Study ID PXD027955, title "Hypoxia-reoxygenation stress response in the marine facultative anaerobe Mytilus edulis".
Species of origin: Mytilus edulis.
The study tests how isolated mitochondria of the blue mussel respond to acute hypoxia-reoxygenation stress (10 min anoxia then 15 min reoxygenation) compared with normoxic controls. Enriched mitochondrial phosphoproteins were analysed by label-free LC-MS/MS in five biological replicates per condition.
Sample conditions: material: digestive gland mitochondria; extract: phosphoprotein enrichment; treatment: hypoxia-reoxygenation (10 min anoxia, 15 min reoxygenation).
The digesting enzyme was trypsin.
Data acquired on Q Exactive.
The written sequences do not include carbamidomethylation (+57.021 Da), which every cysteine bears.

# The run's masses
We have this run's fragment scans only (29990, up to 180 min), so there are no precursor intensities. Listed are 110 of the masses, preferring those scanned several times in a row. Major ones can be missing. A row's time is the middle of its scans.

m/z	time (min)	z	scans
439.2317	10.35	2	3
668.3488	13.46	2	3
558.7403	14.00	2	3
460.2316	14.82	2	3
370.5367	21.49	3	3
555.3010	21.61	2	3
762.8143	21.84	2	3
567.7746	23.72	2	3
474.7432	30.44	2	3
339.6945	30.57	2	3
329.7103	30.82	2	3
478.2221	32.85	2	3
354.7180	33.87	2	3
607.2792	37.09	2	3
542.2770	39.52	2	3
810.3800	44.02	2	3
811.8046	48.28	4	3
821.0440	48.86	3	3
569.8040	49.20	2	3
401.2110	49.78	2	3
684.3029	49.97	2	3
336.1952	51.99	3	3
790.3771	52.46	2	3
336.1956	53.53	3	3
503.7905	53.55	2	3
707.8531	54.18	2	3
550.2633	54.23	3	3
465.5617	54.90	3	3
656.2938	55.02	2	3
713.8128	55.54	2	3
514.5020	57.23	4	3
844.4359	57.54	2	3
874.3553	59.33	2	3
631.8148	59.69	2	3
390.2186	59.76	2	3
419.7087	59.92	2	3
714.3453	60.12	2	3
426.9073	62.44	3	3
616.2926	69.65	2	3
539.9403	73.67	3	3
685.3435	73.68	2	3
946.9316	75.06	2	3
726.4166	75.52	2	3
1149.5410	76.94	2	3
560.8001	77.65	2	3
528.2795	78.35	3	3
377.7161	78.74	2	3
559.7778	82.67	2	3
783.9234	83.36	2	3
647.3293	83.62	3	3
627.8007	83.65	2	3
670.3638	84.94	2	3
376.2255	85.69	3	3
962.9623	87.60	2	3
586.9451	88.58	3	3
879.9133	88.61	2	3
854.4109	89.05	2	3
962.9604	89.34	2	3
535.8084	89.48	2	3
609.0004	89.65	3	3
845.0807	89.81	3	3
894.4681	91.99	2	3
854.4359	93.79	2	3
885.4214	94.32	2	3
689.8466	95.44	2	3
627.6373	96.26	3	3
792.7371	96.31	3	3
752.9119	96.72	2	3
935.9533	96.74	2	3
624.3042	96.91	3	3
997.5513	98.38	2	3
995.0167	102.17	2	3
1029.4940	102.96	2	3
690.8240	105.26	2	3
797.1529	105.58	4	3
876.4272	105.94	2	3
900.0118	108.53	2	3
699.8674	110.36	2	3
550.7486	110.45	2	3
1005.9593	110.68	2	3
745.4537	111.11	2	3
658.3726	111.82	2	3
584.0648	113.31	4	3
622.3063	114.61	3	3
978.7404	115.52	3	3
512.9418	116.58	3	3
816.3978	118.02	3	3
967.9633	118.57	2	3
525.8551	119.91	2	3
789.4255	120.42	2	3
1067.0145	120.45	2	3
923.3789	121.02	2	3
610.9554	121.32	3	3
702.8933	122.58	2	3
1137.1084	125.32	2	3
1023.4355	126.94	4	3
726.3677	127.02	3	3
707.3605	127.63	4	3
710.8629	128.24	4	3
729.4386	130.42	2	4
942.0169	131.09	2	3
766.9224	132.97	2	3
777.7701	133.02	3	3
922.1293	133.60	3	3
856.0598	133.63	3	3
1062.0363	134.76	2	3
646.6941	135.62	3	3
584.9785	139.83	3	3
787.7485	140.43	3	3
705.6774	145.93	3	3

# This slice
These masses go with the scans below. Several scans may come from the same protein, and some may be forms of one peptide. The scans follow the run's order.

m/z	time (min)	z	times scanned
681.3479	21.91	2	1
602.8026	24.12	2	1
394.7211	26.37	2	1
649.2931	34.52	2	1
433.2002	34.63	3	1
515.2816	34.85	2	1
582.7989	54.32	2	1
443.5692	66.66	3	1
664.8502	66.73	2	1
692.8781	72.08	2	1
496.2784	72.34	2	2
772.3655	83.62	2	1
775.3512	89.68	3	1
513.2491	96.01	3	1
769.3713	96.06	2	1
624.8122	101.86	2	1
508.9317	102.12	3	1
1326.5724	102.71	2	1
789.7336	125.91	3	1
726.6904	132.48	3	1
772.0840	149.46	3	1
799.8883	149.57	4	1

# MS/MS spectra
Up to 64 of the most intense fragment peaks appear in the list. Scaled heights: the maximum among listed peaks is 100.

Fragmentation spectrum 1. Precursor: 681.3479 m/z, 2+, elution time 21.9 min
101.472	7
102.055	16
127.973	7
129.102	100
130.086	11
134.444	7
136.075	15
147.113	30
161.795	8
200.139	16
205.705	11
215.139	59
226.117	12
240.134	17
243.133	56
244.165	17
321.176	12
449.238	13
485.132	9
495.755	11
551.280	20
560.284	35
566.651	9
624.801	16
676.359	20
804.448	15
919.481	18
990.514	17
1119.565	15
Fragment ions:
147.113  y1
321.176  y3
449.238  y4
676.359  y6
804.448  y7
919.481  y8
990.514  y9
495.755  y9++
1119.565  y10
560.284  y10++
624.801  y11++
243.133  b2
129.102  y1-H2O
130.086  y1-NH3
551.280  y10-H2O++
215.139  a2
102.055  Imm-E
Top hit: LEEADKNLQSSK
P(correct): 0.99
Could also be: none close
Protein: Golgin subfamily A member 5 (MEDL_7159, A0A8S3Q686)

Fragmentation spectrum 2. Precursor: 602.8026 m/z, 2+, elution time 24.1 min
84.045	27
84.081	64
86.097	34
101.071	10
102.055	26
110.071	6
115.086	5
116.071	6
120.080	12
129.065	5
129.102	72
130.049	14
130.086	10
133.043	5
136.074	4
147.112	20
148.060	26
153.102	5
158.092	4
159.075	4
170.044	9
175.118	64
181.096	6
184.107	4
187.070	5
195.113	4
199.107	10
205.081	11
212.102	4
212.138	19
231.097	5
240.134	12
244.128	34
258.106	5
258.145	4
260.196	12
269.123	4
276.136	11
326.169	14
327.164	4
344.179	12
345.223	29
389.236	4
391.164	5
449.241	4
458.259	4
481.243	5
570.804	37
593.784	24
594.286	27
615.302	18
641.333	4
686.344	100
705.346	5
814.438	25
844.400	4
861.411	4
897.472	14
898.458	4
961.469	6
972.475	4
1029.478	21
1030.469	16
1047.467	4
Fragment ions:
175.118  y1
345.223  y3
686.344  y6
814.438  y7
961.469  y8
481.243  y8++
244.128  b3
391.164  b4
158.092  y1-NH3
897.472  y8-CH4SO
449.241  y8-CH4SO++
327.164  b4-CH4SO
570.804  p-CH4SO++
594.286  p-NH3++
84.045  Imm-E-H2O
84.081  Imm-K-NH3
86.097  Imm-L/I
102.055  Imm-E
Top hit: SGVM[Oxidation]KPEDGLR
P(correct): 0.99
Could also be: none close
Protein: EPS8 (MEDL_2299, A0A8S3PRT9)

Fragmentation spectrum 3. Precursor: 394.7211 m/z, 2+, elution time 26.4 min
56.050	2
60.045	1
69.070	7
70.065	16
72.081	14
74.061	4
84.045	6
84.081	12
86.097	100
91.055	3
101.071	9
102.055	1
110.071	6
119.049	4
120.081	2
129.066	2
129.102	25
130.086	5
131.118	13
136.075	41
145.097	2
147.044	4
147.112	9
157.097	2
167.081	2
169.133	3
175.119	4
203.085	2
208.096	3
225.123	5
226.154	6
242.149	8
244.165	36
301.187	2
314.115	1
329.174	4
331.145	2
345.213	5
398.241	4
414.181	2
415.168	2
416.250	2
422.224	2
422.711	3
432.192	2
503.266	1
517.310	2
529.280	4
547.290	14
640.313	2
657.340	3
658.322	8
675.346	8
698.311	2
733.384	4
Fragment ions:
147.112  y1
244.165  y2
345.213  y3
416.250  y4
547.290  y5
675.346  y6
242.149  b2
129.102  y1-H2O
130.086  y1-NH3
226.154  y2-H2O
398.241  y4-H2O
529.280  y5-H2O
657.340  y6-H2O
658.322  y6-NH3
329.174  y6-H2O++
225.123  b2-NH3
203.085  int(MA)
331.145  int(QMA)
432.192  int(QMAT)
70.065  Imm-P
74.061  Imm-T
84.045  Imm-Q-NH3
84.081  Imm-K-NH3
86.097  Imm-L/I
101.071  Imm-Q
Top hit: IQMATPK
P(correct): 0.99
Could also be: none close
Protein: Transmembrane 9 superfamily member (MEDL_4749, A0A8S3Q065)

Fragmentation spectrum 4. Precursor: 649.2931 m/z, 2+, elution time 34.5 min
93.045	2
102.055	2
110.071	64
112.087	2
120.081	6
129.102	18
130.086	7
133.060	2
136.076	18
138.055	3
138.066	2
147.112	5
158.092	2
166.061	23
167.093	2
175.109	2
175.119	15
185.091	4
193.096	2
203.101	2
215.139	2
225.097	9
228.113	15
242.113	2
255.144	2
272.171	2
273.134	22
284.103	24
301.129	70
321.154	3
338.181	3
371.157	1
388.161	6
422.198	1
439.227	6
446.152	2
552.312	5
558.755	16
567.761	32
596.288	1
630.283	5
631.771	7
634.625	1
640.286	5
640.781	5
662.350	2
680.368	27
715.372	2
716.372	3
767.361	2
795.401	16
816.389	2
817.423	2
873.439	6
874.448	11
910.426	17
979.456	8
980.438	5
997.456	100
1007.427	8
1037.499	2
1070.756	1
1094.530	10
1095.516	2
Fragment ions:
175.119  y1
338.181  y2
439.227  y3
552.312  y4
680.368  y5
795.401  y6
910.426  y7
997.456  y8
567.761  y9++
301.129  b2
388.161  b3
158.092  y1-NH3
321.154  y2-NH3
422.198  y3-NH3
980.438  y8-NH3
558.755  y9-H2O++
273.134  a2
640.286  p-H2O++
640.781  p-NH3++
215.139  int(LT)
225.097  int(HS)
446.152  int(SDDQ)
110.071  Imm-H
112.087  Imm-R-NH3
136.076  Imm-Y
Top hit: YHSDDQLTYR
P(correct): 0.99
Could also be: none close
Protein: Transmembrane 9 superfamily member (MEDL_4749, A0A8S3Q065)

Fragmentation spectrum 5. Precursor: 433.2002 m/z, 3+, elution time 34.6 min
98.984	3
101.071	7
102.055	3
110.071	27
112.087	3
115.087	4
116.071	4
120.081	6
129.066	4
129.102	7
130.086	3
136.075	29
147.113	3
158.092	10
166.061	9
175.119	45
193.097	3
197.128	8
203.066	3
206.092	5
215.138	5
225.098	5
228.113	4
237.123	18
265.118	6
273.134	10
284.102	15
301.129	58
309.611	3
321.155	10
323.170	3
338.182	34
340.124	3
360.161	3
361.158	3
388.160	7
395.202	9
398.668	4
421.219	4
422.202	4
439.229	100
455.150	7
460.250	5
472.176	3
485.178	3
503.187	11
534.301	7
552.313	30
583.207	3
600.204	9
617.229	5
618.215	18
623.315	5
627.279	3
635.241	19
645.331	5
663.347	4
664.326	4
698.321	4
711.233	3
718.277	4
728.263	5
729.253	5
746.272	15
Same neutral mass as scan 4, at another charge and at about the same time. Recurring here: that scan's b2, b3, y1, y2, y3 and y4.
Fragment ions:
175.119  y1
338.182  y2
439.229  y3
552.313  y4
301.129  b2
388.160  b3
503.187  b4
618.215  b5
309.611  b5++
746.272  b6
158.092  y1-NH3
321.155  y2-NH3
421.219  y3-H2O
422.202  y3-NH3
534.301  y4-H2O
663.347  y5-NH3
485.178  b4-H2O
600.204  b5-H2O
728.263  b6-H2O
729.253  b6-NH3
273.134  a2
718.277  a6
197.128  int(LT-H2O)
203.066  int(SD)
215.138  int(LT)
225.098  int(HS)
237.123  int(TY-CO)
265.118  int(TY)
340.124  int(HSD)
455.150  int(HSDD)
101.071  Imm-Q
110.071  Imm-H
112.087  Imm-R-NH3
136.075  Imm-Y
Top hit: YHSDDQLTYR
P(correct): 0.98
Could also be: none close
Protein: Transmembrane 9 superfamily member (MEDL_4749, A0A8S3Q065)

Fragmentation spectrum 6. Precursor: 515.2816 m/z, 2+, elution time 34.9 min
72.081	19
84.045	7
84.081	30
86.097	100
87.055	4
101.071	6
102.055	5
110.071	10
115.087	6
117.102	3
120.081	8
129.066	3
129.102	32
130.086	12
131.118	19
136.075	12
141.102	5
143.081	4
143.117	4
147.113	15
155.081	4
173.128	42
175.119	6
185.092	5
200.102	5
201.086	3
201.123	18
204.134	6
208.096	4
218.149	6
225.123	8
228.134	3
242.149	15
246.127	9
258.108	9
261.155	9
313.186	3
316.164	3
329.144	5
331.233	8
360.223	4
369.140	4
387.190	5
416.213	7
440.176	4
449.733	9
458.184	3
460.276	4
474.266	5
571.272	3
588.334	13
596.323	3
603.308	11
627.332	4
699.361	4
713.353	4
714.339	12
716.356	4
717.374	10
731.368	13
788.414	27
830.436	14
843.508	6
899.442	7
Fragment ions:
147.113  y1
218.149  y2
331.233  y3
460.276  y4
588.334  y6
717.374  y7
788.414  y8
242.149  b2
313.186  b3
129.102  y1-H2O
130.086  y1-NH3
201.123  y2-NH3
699.361  y7-H2O
899.442  y9-NH3
449.733  y9-H2O++
225.123  b2-NH3
258.108  int(AEG)
329.144  int(QAE)
84.045  Imm-E-H2O
84.081  Imm-K-NH3
86.097  Imm-L/I
101.071  Imm-Q
102.055  Imm-E
Top hit: IQAEGAELAK
P(correct): 0.99
Could also be: none close
Protein: GOLGB1 (MEDL_26376, A0A8S3S1T7)
Likely also present: SLVQENVGGK/2 at m/z 515.78, with y2 204.134, y3 261.155, y4 360.223, y5 474.266, y6 603.308, y7 731.368, y8 830.436

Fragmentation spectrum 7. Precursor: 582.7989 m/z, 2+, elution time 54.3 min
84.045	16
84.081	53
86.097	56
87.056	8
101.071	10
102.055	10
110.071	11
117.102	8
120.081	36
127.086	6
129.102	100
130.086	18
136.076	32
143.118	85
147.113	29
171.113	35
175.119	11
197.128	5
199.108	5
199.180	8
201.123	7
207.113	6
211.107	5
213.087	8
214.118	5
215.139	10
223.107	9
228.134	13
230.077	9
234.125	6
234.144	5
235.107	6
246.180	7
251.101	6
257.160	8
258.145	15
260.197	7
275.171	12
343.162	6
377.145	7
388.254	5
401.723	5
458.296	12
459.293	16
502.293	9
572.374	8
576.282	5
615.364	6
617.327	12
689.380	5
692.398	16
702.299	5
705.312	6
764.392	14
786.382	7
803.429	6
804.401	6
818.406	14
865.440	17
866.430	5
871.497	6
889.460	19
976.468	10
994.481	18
Fragment ions:
147.113  y1
275.171  y2
388.254  y3
502.293  y4
617.327  y5
764.392  y6
865.440  y7
994.481  y8
171.113  b2
129.102  y1-H2O
130.086  y1-NH3
257.160  y2-H2O
258.145  y2-NH3
976.468  y8-H2O
143.118  a2
343.162  int(DNI)
377.145  int(FDN)
84.045  Imm-E-H2O
84.081  Imm-K-NH3
86.097  Imm-L/I
87.056  Imm-N
101.071  Imm-Q
102.055  Imm-E
120.081  Imm-F
Top hit: AVETFDNIQK
P(correct): 0.99
Could also be: none close
Protein: GOLGB1 (MEDL_26376, A0A8S3S1T7)

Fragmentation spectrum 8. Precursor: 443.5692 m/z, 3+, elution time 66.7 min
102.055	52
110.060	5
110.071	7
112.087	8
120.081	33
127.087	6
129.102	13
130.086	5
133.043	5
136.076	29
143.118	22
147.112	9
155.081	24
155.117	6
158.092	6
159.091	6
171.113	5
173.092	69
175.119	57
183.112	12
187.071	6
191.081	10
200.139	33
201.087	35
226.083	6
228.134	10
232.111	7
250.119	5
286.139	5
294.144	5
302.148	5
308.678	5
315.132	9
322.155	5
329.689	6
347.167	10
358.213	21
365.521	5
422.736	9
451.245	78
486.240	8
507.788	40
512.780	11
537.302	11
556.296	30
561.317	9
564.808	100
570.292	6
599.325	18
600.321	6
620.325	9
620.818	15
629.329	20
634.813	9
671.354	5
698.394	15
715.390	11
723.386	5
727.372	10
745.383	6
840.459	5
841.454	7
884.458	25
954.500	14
Fragment ions:
175.119  y1
347.167  y3
308.678  y5++
358.213  y6++
422.736  y7++
451.245  y8++
507.788  y9++
564.808  y10++
629.329  y11++
201.087  b2
315.132  b3
158.092  y1-NH3
486.240  y4-NH3
599.325  y5-NH3
698.394  y6-NH3
884.458  y8-NH3
556.296  y10-NH3++
620.325  y11-H2O++
620.818  y11-NH3++
173.092  a2
143.118  int(LG-CO)
171.113  int(LG)
187.071  int(GE)
200.139  int(NL-CO)
228.134  int(NL)
286.139  int(GEV)
102.055  Imm-E
112.087  Imm-R-NH3
Top hit: AENLGEVLRGDR
P(correct): 0.99
Could also be: none close
Protein: Transmembrane 9 superfamily member (MEDL_4749, A0A8S3Q065)

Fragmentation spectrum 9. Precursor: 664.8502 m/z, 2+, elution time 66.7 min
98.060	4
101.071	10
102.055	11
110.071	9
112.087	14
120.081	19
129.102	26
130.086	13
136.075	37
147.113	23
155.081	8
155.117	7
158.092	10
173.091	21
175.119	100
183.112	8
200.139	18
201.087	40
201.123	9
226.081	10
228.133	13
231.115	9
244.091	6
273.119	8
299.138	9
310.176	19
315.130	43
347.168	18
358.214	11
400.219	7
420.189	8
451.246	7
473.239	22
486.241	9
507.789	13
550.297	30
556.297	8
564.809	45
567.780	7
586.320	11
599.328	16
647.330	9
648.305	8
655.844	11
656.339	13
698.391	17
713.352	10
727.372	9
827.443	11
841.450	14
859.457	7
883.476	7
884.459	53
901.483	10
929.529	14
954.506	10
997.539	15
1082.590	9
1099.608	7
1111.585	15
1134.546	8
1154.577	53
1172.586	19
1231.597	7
The same neutral mass as scan 8, in a different charge state and at about the same time. The peaks in common include that scan's b2, b3, y1, y3, y6++, y8++, y9++ and y10++.
Fragment ions:
175.119  y1
347.168  y3
358.214  y6++
901.483  y8
451.246  y8++
507.789  y9++
564.809  y10++
201.087  b2
315.130  b3
713.352  b7
1154.577  b11
158.092  y1-NH3
273.119  y2-NH3
486.241  y4-NH3
599.328  y5-NH3
698.391  y6-NH3
827.443  y7-NH3
883.476  y8-H2O
884.459  y8-NH3
997.539  y9-NH3
1111.585  y10-NH3
556.297  y10-NH3++
173.091  a2
655.844  p-H2O++
656.339  p-NH3++
200.139  int(NL-CO)
226.081  int(EN-H2O)
228.133  int(NL)
244.091  int(EN)
102.055  Imm-E
112.087  Imm-R-NH3
Top hit: AENLGEVLRGDR
P(correct): 0.99
Could also be: none close
Protein: Transmembrane 9 superfamily member (MEDL_4749, A0A8S3Q065)

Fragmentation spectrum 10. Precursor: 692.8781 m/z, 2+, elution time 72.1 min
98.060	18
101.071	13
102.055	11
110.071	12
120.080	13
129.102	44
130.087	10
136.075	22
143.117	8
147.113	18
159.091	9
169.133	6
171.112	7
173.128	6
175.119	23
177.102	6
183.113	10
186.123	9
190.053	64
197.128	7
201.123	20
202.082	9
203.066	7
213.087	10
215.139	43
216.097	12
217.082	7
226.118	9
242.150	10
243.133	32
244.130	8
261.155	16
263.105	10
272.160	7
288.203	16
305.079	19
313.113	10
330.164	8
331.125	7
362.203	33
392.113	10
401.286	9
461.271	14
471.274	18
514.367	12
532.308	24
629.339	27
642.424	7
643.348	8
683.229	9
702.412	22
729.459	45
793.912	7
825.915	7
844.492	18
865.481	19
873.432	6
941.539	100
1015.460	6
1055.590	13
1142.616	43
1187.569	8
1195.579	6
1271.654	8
Fragment ions:
175.119  y1
288.203  y2
401.286  y3
514.367  y4
642.424  y5
729.459  y6
844.492  y7
941.539  y8
471.274  y8++
1055.590  y9
1142.616  y10
1271.654  y11
243.133  b2
330.164  b3
215.139  a2
313.113  int(ESN-H2O)
331.125  int(ESN)
101.071  Imm-Q
102.055  Imm-E
Top hit: IESNPDSQLILR
P(correct): 0.99
Could also be: none close
Protein: Fibronectin type-III domain-containing protein (MEDL_14975, A0A8S3R119)

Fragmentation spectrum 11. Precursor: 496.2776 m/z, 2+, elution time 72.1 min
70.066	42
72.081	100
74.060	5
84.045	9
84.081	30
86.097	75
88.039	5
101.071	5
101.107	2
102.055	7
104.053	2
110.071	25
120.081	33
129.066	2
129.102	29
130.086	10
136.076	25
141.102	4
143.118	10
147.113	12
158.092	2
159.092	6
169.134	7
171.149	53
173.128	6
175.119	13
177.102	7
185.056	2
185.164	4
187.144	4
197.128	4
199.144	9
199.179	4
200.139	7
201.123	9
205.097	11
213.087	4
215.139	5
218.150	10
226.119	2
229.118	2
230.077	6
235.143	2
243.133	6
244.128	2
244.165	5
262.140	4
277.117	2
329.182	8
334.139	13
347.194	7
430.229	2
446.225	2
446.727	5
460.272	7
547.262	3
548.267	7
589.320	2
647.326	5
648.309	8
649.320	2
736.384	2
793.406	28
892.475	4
Fragment ions:
147.113  y1
218.150  y2
347.194  y3
460.272  y4
589.320  y5
736.384  y6
793.406  y7
892.475  y8
199.144  b2
129.102  y1-H2O
130.086  y1-NH3
200.139  y2-H2O
201.123  y2-NH3
329.182  y3-H2O
171.149  a2
177.102  int(GF-CO)
205.097  int(GF)
215.139  int(EI-CO)
243.133  int(EI)
277.117  int(FE)
334.139  int(GFE)
72.081  Imm-V
84.045  Imm-E-H2O
84.081  Imm-K-NH3
86.097  Imm-L/I
101.107  Imm-K
102.055  Imm-E
120.081  Imm-F
Top hit: VVGFEIEAK
P(correct): 0.99
Could also be: none close
Protein: Transmembrane 9 superfamily member (MEDL_4749, A0A8S3Q065)

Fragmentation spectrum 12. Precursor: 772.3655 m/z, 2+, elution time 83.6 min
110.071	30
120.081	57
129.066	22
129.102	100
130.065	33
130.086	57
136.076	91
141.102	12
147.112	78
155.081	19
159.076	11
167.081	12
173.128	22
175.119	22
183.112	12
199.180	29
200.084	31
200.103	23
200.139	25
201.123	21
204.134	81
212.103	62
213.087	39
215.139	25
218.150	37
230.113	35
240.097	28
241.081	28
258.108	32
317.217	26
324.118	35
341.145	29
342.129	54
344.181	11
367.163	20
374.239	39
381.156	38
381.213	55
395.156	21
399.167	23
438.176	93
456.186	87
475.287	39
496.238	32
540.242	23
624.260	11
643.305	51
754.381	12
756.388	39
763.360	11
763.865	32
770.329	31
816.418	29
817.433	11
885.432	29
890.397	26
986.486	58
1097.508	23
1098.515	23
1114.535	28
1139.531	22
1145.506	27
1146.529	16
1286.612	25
Fragment ions:
147.112  y1
218.150  y2
381.213  y3
496.238  y4
643.305  y5
756.388  y6
885.432  y7
986.486  y8
1114.535  y9
1286.612  y11
258.108  b2
129.102  y1-H2O
130.086  y1-NH3
200.139  y2-H2O
201.123  y2-NH3
1097.508  y9-NH3
240.097  b2-H2O
241.081  b2-NH3
341.145  b3-H2O
342.129  b3-NH3
540.242  b5-H2O
770.329  b7-H2O
1145.506  b10-H2O
230.113  a2
763.360  p-H2O++
200.103  int(AQ)
344.181  int(TEI)
120.081  Imm-F
136.076  Imm-Y
1098.515  y9-NH3 13C
Top hit: QETAQTEIFDYAK
P(correct): 0.99
Could also be: none close
Protein: VWFA domain-containing protein (MEDL_41568, A0A8S3T3Z8)

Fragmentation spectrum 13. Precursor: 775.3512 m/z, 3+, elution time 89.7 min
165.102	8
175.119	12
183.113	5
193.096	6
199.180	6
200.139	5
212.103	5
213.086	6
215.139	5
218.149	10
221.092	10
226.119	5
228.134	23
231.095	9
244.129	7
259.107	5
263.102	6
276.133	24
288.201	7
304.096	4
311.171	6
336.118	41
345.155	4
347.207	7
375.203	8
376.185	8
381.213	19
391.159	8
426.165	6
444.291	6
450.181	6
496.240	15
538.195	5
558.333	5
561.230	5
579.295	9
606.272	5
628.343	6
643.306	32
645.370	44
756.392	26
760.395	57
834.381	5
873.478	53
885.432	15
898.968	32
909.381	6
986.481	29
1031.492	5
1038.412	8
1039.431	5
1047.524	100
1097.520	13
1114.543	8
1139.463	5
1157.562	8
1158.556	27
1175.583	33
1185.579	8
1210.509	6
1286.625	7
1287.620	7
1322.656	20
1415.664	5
Compared with scan 12, the neutral mass is about 780.32 Da heavier. Recurring here: that scan's y3, y4, y5, y6, y7, y8, y9 and y11. Moved by the same mass: that scan's b2 to 1038.412 (b9 here).
Fragment ions:
218.149  y2
381.213  y3
496.240  y4
643.306  y5
756.392  y6
885.432  y7
986.481  y8
1114.543  y9
1185.579  y10
1286.625  y11
1415.664  y12
221.092  b2
336.118  b3
538.195  b5
391.159  b7++
909.381  b8
1038.412  b9
1139.463  b10
1210.509  b11
200.139  y2-H2O
1097.520  y9-NH3
561.230  b10-H2O++
193.096  a2
304.096  int(GDM)
376.185  int(IFD)
426.165  int(FDY)
1287.620  y11 13C
Top hit: YGDMADKQETAQTEIFDYAK
P(correct): 0.99
Could also be: none close
Protein: VWFA domain-containing protein (MEDL_41568, A0A8S3T3Z8)

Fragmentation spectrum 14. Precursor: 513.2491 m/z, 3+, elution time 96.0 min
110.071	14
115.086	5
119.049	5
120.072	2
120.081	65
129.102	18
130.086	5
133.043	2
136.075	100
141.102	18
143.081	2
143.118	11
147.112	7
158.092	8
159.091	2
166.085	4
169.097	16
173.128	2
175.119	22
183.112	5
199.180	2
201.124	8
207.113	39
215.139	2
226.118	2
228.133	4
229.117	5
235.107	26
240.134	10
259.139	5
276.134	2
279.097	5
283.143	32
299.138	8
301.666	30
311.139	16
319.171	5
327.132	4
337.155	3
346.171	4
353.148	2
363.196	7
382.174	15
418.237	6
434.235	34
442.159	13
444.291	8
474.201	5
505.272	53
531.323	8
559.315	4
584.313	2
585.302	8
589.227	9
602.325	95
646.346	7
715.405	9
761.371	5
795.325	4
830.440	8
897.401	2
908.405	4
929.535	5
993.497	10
Fragment ions:
175.119  y1
363.196  y3
434.235  y4
505.272  y5
602.325  y6
301.666  y6++
715.405  y7
830.440  y8
993.497  y9
235.107  b2
382.174  b3
158.092  y1-NH3
259.139  y2-NH3
346.171  y3-NH3
584.313  y6-H2O
585.302  y6-NH3
207.113  a2
115.086  int(AA-CO)
141.102  int(PA-CO)
143.081  int(AA)
169.097  int(PA)
201.124  int(DI-CO)
229.117  int(DI)
240.134  int(PAA)
279.097  int(YD)
283.143  int(YF-CO)
299.138  int(YY-CO)
311.139  int(YF)
327.132  int(YY)
442.159  int(YYD)
474.201  int(YFY)
589.227  int(FYYD)
120.081  Imm-F
136.075  Imm-Y
Top hit: AYFYYDIPAASTR
P(correct): 0.99
Could also be: none close
Protein: VWFA domain-containing protein (MEDL_41568, A0A8S3T3Z8)

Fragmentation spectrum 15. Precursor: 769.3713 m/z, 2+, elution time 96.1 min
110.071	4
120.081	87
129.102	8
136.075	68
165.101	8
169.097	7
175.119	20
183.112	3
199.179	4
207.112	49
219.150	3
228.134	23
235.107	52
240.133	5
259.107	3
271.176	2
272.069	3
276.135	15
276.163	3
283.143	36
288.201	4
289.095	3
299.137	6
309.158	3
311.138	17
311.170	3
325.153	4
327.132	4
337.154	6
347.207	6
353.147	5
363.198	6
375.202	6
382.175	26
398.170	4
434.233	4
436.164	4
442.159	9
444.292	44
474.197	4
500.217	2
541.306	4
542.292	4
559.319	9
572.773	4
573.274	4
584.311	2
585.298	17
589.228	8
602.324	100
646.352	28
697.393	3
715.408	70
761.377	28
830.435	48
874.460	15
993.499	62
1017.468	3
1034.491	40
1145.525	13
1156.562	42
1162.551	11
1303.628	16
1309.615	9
The same neutral mass as scan 14, in a different charge state and at about the same time. Shared peaks include that scan's b3, y1, y3, y4, y6, y7, y8 and y9.
Fragment ions:
175.119  y1
276.163  y2
363.198  y3
434.233  y4
602.324  y6
715.408  y7
830.435  y8
993.499  y9
1156.562  y10
1303.628  y11
235.107  b2
382.175  b3
584.311  y6-H2O
585.298  y6-NH3
697.393  y7-H2O
207.112  a2
169.097  int(PA)
240.133  int(PAA)
283.143  int(YF-CO)
299.137  int(YY-CO)
311.138  int(YF)
327.132  int(YY)
442.159  int(YYD)
589.228  int(FYYD)
120.081  Imm-F
136.075  Imm-Y
Top hit: AYFYYDIPAASTR
P(correct): 0.99
Could also be: none close
Protein: VWFA domain-containing protein (MEDL_41568, A0A8S3T3Z8)

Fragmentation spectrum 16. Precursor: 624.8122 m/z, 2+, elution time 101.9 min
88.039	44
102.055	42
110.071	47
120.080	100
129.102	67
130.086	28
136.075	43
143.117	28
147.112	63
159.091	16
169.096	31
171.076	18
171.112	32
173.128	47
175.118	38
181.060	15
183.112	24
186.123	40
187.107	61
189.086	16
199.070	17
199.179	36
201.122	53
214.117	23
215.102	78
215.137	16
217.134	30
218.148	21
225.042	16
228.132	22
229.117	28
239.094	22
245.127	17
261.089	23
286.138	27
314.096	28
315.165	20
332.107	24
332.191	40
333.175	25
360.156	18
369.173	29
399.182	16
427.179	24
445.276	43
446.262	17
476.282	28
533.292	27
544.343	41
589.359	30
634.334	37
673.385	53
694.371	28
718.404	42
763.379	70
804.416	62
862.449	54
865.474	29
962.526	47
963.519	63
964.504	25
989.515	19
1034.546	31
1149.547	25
Fragment ions:
147.112  y1
218.148  y2
332.191  y3
445.276  y4
544.343  y5
673.385  y6
804.416  y7
332.107  b3
129.102  y1-H2O
130.086  y1-NH3
201.122  y2-NH3
315.165  y3-NH3
199.070  b2-H2O
314.096  b3-H2O
427.179  b4-H2O
102.055  a1
189.086  a2
360.156  int(DLM)
88.039  Imm-D
Top hit: ESDLMEVLNAK
P(correct): 0.99
Could also be: none close
Protein: Golgin subfamily A member 5 (MEDL_7159, A0A8S3Q686)
Likely also present: IGDPFEISTLR/2 at m/z 624.33, with b2 171.112, y1 175.118, b3 286.138, y4 476.282, y5 589.359, y6 718.404, y7 865.474, y8 962.526

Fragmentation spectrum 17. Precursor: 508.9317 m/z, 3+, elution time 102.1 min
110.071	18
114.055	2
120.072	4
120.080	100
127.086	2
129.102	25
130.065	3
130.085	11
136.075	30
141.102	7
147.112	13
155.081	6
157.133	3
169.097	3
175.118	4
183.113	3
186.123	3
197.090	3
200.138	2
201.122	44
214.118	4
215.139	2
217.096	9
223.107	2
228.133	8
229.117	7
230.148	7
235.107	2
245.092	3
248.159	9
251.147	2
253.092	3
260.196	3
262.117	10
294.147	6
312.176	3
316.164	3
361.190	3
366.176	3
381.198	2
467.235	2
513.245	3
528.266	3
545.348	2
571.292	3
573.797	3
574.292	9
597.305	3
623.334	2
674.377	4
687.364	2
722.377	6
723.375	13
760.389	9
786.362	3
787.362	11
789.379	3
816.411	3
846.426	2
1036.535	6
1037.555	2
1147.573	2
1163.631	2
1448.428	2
Fragment ions:
147.112  y1
248.159  y2
623.334  y5
312.176  y5++
760.389  y6
1036.535  y8
262.117  b2
361.190  b3
129.102  y1-H2O
130.085  y1-NH3
230.148  y2-H2O
1147.573  y9-NH3
573.797  y9-H2O++
574.292  y9-NH3++
245.092  b2-NH3
186.123  int(NV-CO)
200.138  int(VQ-CO)
214.118  int(NV)
215.139  int(IT)
228.133  int(VQ)
251.147  int(LH)
253.092  int(HD)
366.176  int(LHD)
513.245  int(LHDF)
110.071  Imm-H
120.080  Imm-F
136.075  Imm-Y
Top hit: FNVQYLHDFITK
P(correct): 0.90
Could also be: none close
Protein: Serine/threonine-protein kinase 11-interacting protein (MEDL_1428, A0A8S3PQW2)

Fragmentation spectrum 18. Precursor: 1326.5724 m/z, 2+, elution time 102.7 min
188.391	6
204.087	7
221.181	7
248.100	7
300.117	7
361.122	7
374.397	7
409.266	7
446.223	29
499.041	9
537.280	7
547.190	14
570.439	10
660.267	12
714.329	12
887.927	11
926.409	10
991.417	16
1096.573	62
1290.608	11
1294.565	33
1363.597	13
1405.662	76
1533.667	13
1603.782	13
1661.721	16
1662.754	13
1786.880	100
Fragment ions: -
Top hit: no peptide assigned

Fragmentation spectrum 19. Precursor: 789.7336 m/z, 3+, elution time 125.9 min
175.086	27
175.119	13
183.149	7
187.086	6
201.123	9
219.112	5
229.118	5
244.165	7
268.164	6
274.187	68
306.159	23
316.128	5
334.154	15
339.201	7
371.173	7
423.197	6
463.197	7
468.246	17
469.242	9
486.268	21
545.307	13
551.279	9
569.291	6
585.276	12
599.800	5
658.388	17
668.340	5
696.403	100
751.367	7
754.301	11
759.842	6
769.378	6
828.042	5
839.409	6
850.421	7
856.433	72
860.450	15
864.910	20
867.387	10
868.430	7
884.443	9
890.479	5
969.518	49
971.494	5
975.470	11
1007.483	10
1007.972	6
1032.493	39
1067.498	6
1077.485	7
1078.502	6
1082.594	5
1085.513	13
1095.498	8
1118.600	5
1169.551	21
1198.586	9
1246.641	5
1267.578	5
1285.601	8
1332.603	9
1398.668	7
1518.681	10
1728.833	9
Fragment ions:
175.119  y1
274.187  y2
486.268  y4
696.403  y6
856.433  y7
969.518  y8
1082.594  y9
850.421  y15++
468.246  b5
769.378  b8
868.430  b9
1285.601  b13
1398.668  b14
469.242  y4-NH3
839.409  y7-NH3
751.367  b8-H2O
1267.578  b13-H2O
201.123  int(TV)
268.164  int(PGL)
339.201  int(APGL)
371.173  int(LCP)
569.291  int(PGLAET)
Top hit: EAPGLAETVTDSNILCPLPDVR
P(correct): 0.99
Could also be: none close
Protein: VWFA domain-containing protein (MEDL_41568, A0A8S3T3Z8)

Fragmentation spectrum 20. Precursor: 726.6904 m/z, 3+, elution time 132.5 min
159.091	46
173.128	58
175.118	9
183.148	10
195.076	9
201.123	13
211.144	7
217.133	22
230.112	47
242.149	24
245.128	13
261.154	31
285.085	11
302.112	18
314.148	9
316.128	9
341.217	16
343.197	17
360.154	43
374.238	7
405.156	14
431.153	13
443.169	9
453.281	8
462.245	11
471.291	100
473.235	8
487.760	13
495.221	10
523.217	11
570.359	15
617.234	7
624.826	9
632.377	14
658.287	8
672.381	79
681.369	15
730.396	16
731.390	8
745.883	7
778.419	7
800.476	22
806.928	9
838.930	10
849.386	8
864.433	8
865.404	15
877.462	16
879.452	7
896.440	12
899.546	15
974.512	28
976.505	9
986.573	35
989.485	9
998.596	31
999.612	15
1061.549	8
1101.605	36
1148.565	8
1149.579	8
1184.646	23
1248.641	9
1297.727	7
Fragment ions:
261.154  y3
374.238  y4
471.291  y5
570.359  y6
730.396  y7
877.462  y8
974.512  y9
487.760  y9++
1061.549  y10
1148.565  y11
230.112  b2
343.197  b3
865.404  b7
360.154  int(PFD)
405.156  int(PFC)
473.235  int(LPFD)
523.217  int(PFDY)
1149.579  y11 13C
Top hit: TQLPFDYYSSPFCVPIGGK isolated at M+2
P(correct): 0.99
Could also be: none close
Protein: Transmembrane 9 superfamily member (MEDL_4749, A0A8S3Q065)

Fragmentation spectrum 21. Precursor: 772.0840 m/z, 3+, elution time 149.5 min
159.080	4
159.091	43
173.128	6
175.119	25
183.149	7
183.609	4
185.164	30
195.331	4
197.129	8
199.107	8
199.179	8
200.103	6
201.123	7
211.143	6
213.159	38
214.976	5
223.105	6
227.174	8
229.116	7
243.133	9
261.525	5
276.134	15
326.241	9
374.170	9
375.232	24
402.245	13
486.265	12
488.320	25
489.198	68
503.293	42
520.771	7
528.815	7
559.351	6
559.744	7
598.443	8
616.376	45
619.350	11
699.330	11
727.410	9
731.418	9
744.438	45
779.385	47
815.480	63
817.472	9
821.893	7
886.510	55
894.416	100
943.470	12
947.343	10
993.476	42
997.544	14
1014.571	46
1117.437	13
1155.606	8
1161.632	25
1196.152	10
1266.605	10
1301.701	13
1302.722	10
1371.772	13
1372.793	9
Fragment ions:
175.119  y1
402.245  y3
503.293  y4
616.376  y5
744.438  y6
815.480  y7
886.510  y8
1014.571  y9
1161.632  y10
1371.772  y12
213.159  b2
326.241  b3
943.470  b8
486.265  y4-NH3
727.410  y6-NH3
997.544  y9-NH3
185.164  a2
183.149  int(PL-CO)
199.179  int(LL-CO)
200.103  int(QA)
211.143  int(PL)
227.174  int(LL)
243.133  int(LE)
276.134  int(FQ)
374.170  int(PEF)
489.198  int(PEFD)
699.330  int(PEFDPL)
Top hit: VLLEPEFDPLFQAAQLTLNR
P(correct): 0.99
Could also be: none close
Protein: HD (MEDL_34667, A0A8S3SLI2)

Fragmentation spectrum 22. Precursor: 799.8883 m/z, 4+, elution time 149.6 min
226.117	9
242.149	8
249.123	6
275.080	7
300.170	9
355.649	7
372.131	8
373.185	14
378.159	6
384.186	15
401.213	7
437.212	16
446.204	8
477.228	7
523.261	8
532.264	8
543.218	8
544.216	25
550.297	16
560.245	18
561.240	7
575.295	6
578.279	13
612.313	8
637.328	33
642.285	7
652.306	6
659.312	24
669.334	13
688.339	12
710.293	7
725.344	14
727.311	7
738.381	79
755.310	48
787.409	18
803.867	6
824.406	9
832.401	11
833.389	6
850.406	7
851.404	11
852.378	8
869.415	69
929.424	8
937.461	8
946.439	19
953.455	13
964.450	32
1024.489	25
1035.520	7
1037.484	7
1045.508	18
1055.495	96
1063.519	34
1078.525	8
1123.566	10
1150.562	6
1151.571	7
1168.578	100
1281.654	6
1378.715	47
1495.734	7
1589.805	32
Fragment ions: -
Top hit: not identified

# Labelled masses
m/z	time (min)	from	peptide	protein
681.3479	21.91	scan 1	LEEADKNLQSSK	Golgin subfamily A member 5 (A0A8S3Q686)
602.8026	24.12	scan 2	SGVM[Oxidation]KPEDGLR	EPS8 (A0A8S3PRT9)
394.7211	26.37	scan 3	IQMATPK	Transmembrane 9 superfamily member (A0A8S3Q065)
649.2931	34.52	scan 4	YHSDDQLTYR	Transmembrane 9 superfamily member (A0A8S3Q065)
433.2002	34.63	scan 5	YHSDDQLTYR	Transmembrane 9 superfamily member (A0A8S3Q065)
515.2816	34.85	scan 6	IQAEGAELAK	GOLGB1 (A0A8S3S1T7)
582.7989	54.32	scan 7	AVETFDNIQK	GOLGB1 (A0A8S3S1T7)
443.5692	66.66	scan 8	AENLGEVLRGDR	Transmembrane 9 superfamily member (A0A8S3Q065)
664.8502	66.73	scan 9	AENLGEVLRGDR	Transmembrane 9 superfamily member (A0A8S3Q065)
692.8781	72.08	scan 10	IESNPDSQLILR	Fibronectin type-III domain-containing protein (A0A8S3R119)
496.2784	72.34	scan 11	VVGFEIEAK	Transmembrane 9 superfamily member (A0A8S3Q065)
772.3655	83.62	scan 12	QETAQTEIFDYAK	VWFA domain-containing protein (A0A8S3T3Z8)
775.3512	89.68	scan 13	YGDMADKQETAQTEIFDYAK	VWFA domain-containing protein (A0A8S3T3Z8)
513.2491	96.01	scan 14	AYFYYDIPAASTR	VWFA domain-containing protein (A0A8S3T3Z8)
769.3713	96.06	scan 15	AYFYYDIPAASTR	VWFA domain-containing protein (A0A8S3T3Z8)
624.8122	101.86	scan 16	ESDLMEVLNAK	Golgin subfamily A member 5 (A0A8S3Q686)
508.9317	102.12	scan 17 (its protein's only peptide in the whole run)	FNVQYLHDFITK	Serine/threonine-protein kinase 11-interacting protein (A0A8S3PQW2) (rests on one peptide)
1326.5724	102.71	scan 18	unknown	-
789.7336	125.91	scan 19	EAPGLAETVTDSNILCPLPDVR	VWFA domain-containing protein (A0A8S3T3Z8)
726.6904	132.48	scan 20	TQLPFDYYSSPFCVPIGGK isolated at M+2	Transmembrane 9 superfamily member (A0A8S3Q065)
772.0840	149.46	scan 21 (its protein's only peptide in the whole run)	VLLEPEFDPLFQAAQLTLNR	HD (A0A8S3SLI2) (rests on one peptide)
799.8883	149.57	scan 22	unknown	-

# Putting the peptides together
- Scans 1 and 16: 2 peptides of Golgin subfamily A member 5 (MEDL_7159, A0A8S3Q686). These scans cover residues 304-314 and 325-336 of its 732 residues.
- Scans 3, 4, 5, 8, 9, 11 and 20: 5 peptides of Transmembrane 9 superfamily member (MEDL_4749, A0A8S3Q065). These scans cover residues 58-76, 80-91, 99-105 and 183-201 of its 202 residues.
- Scans 6 and 7: 2 peptides of GOLGB1 (MEDL_26376, A0A8S3S1T7). These scans cover residues 112-131 of its 207 residues.
- Scans 12, 13, 14, 15 and 19: 4 peptides of VWFA domain-containing protein (MEDL_41568, A0A8S3T3Z8). These scans cover residues 474-486, 589-608 and 652-673 of its 717 residues.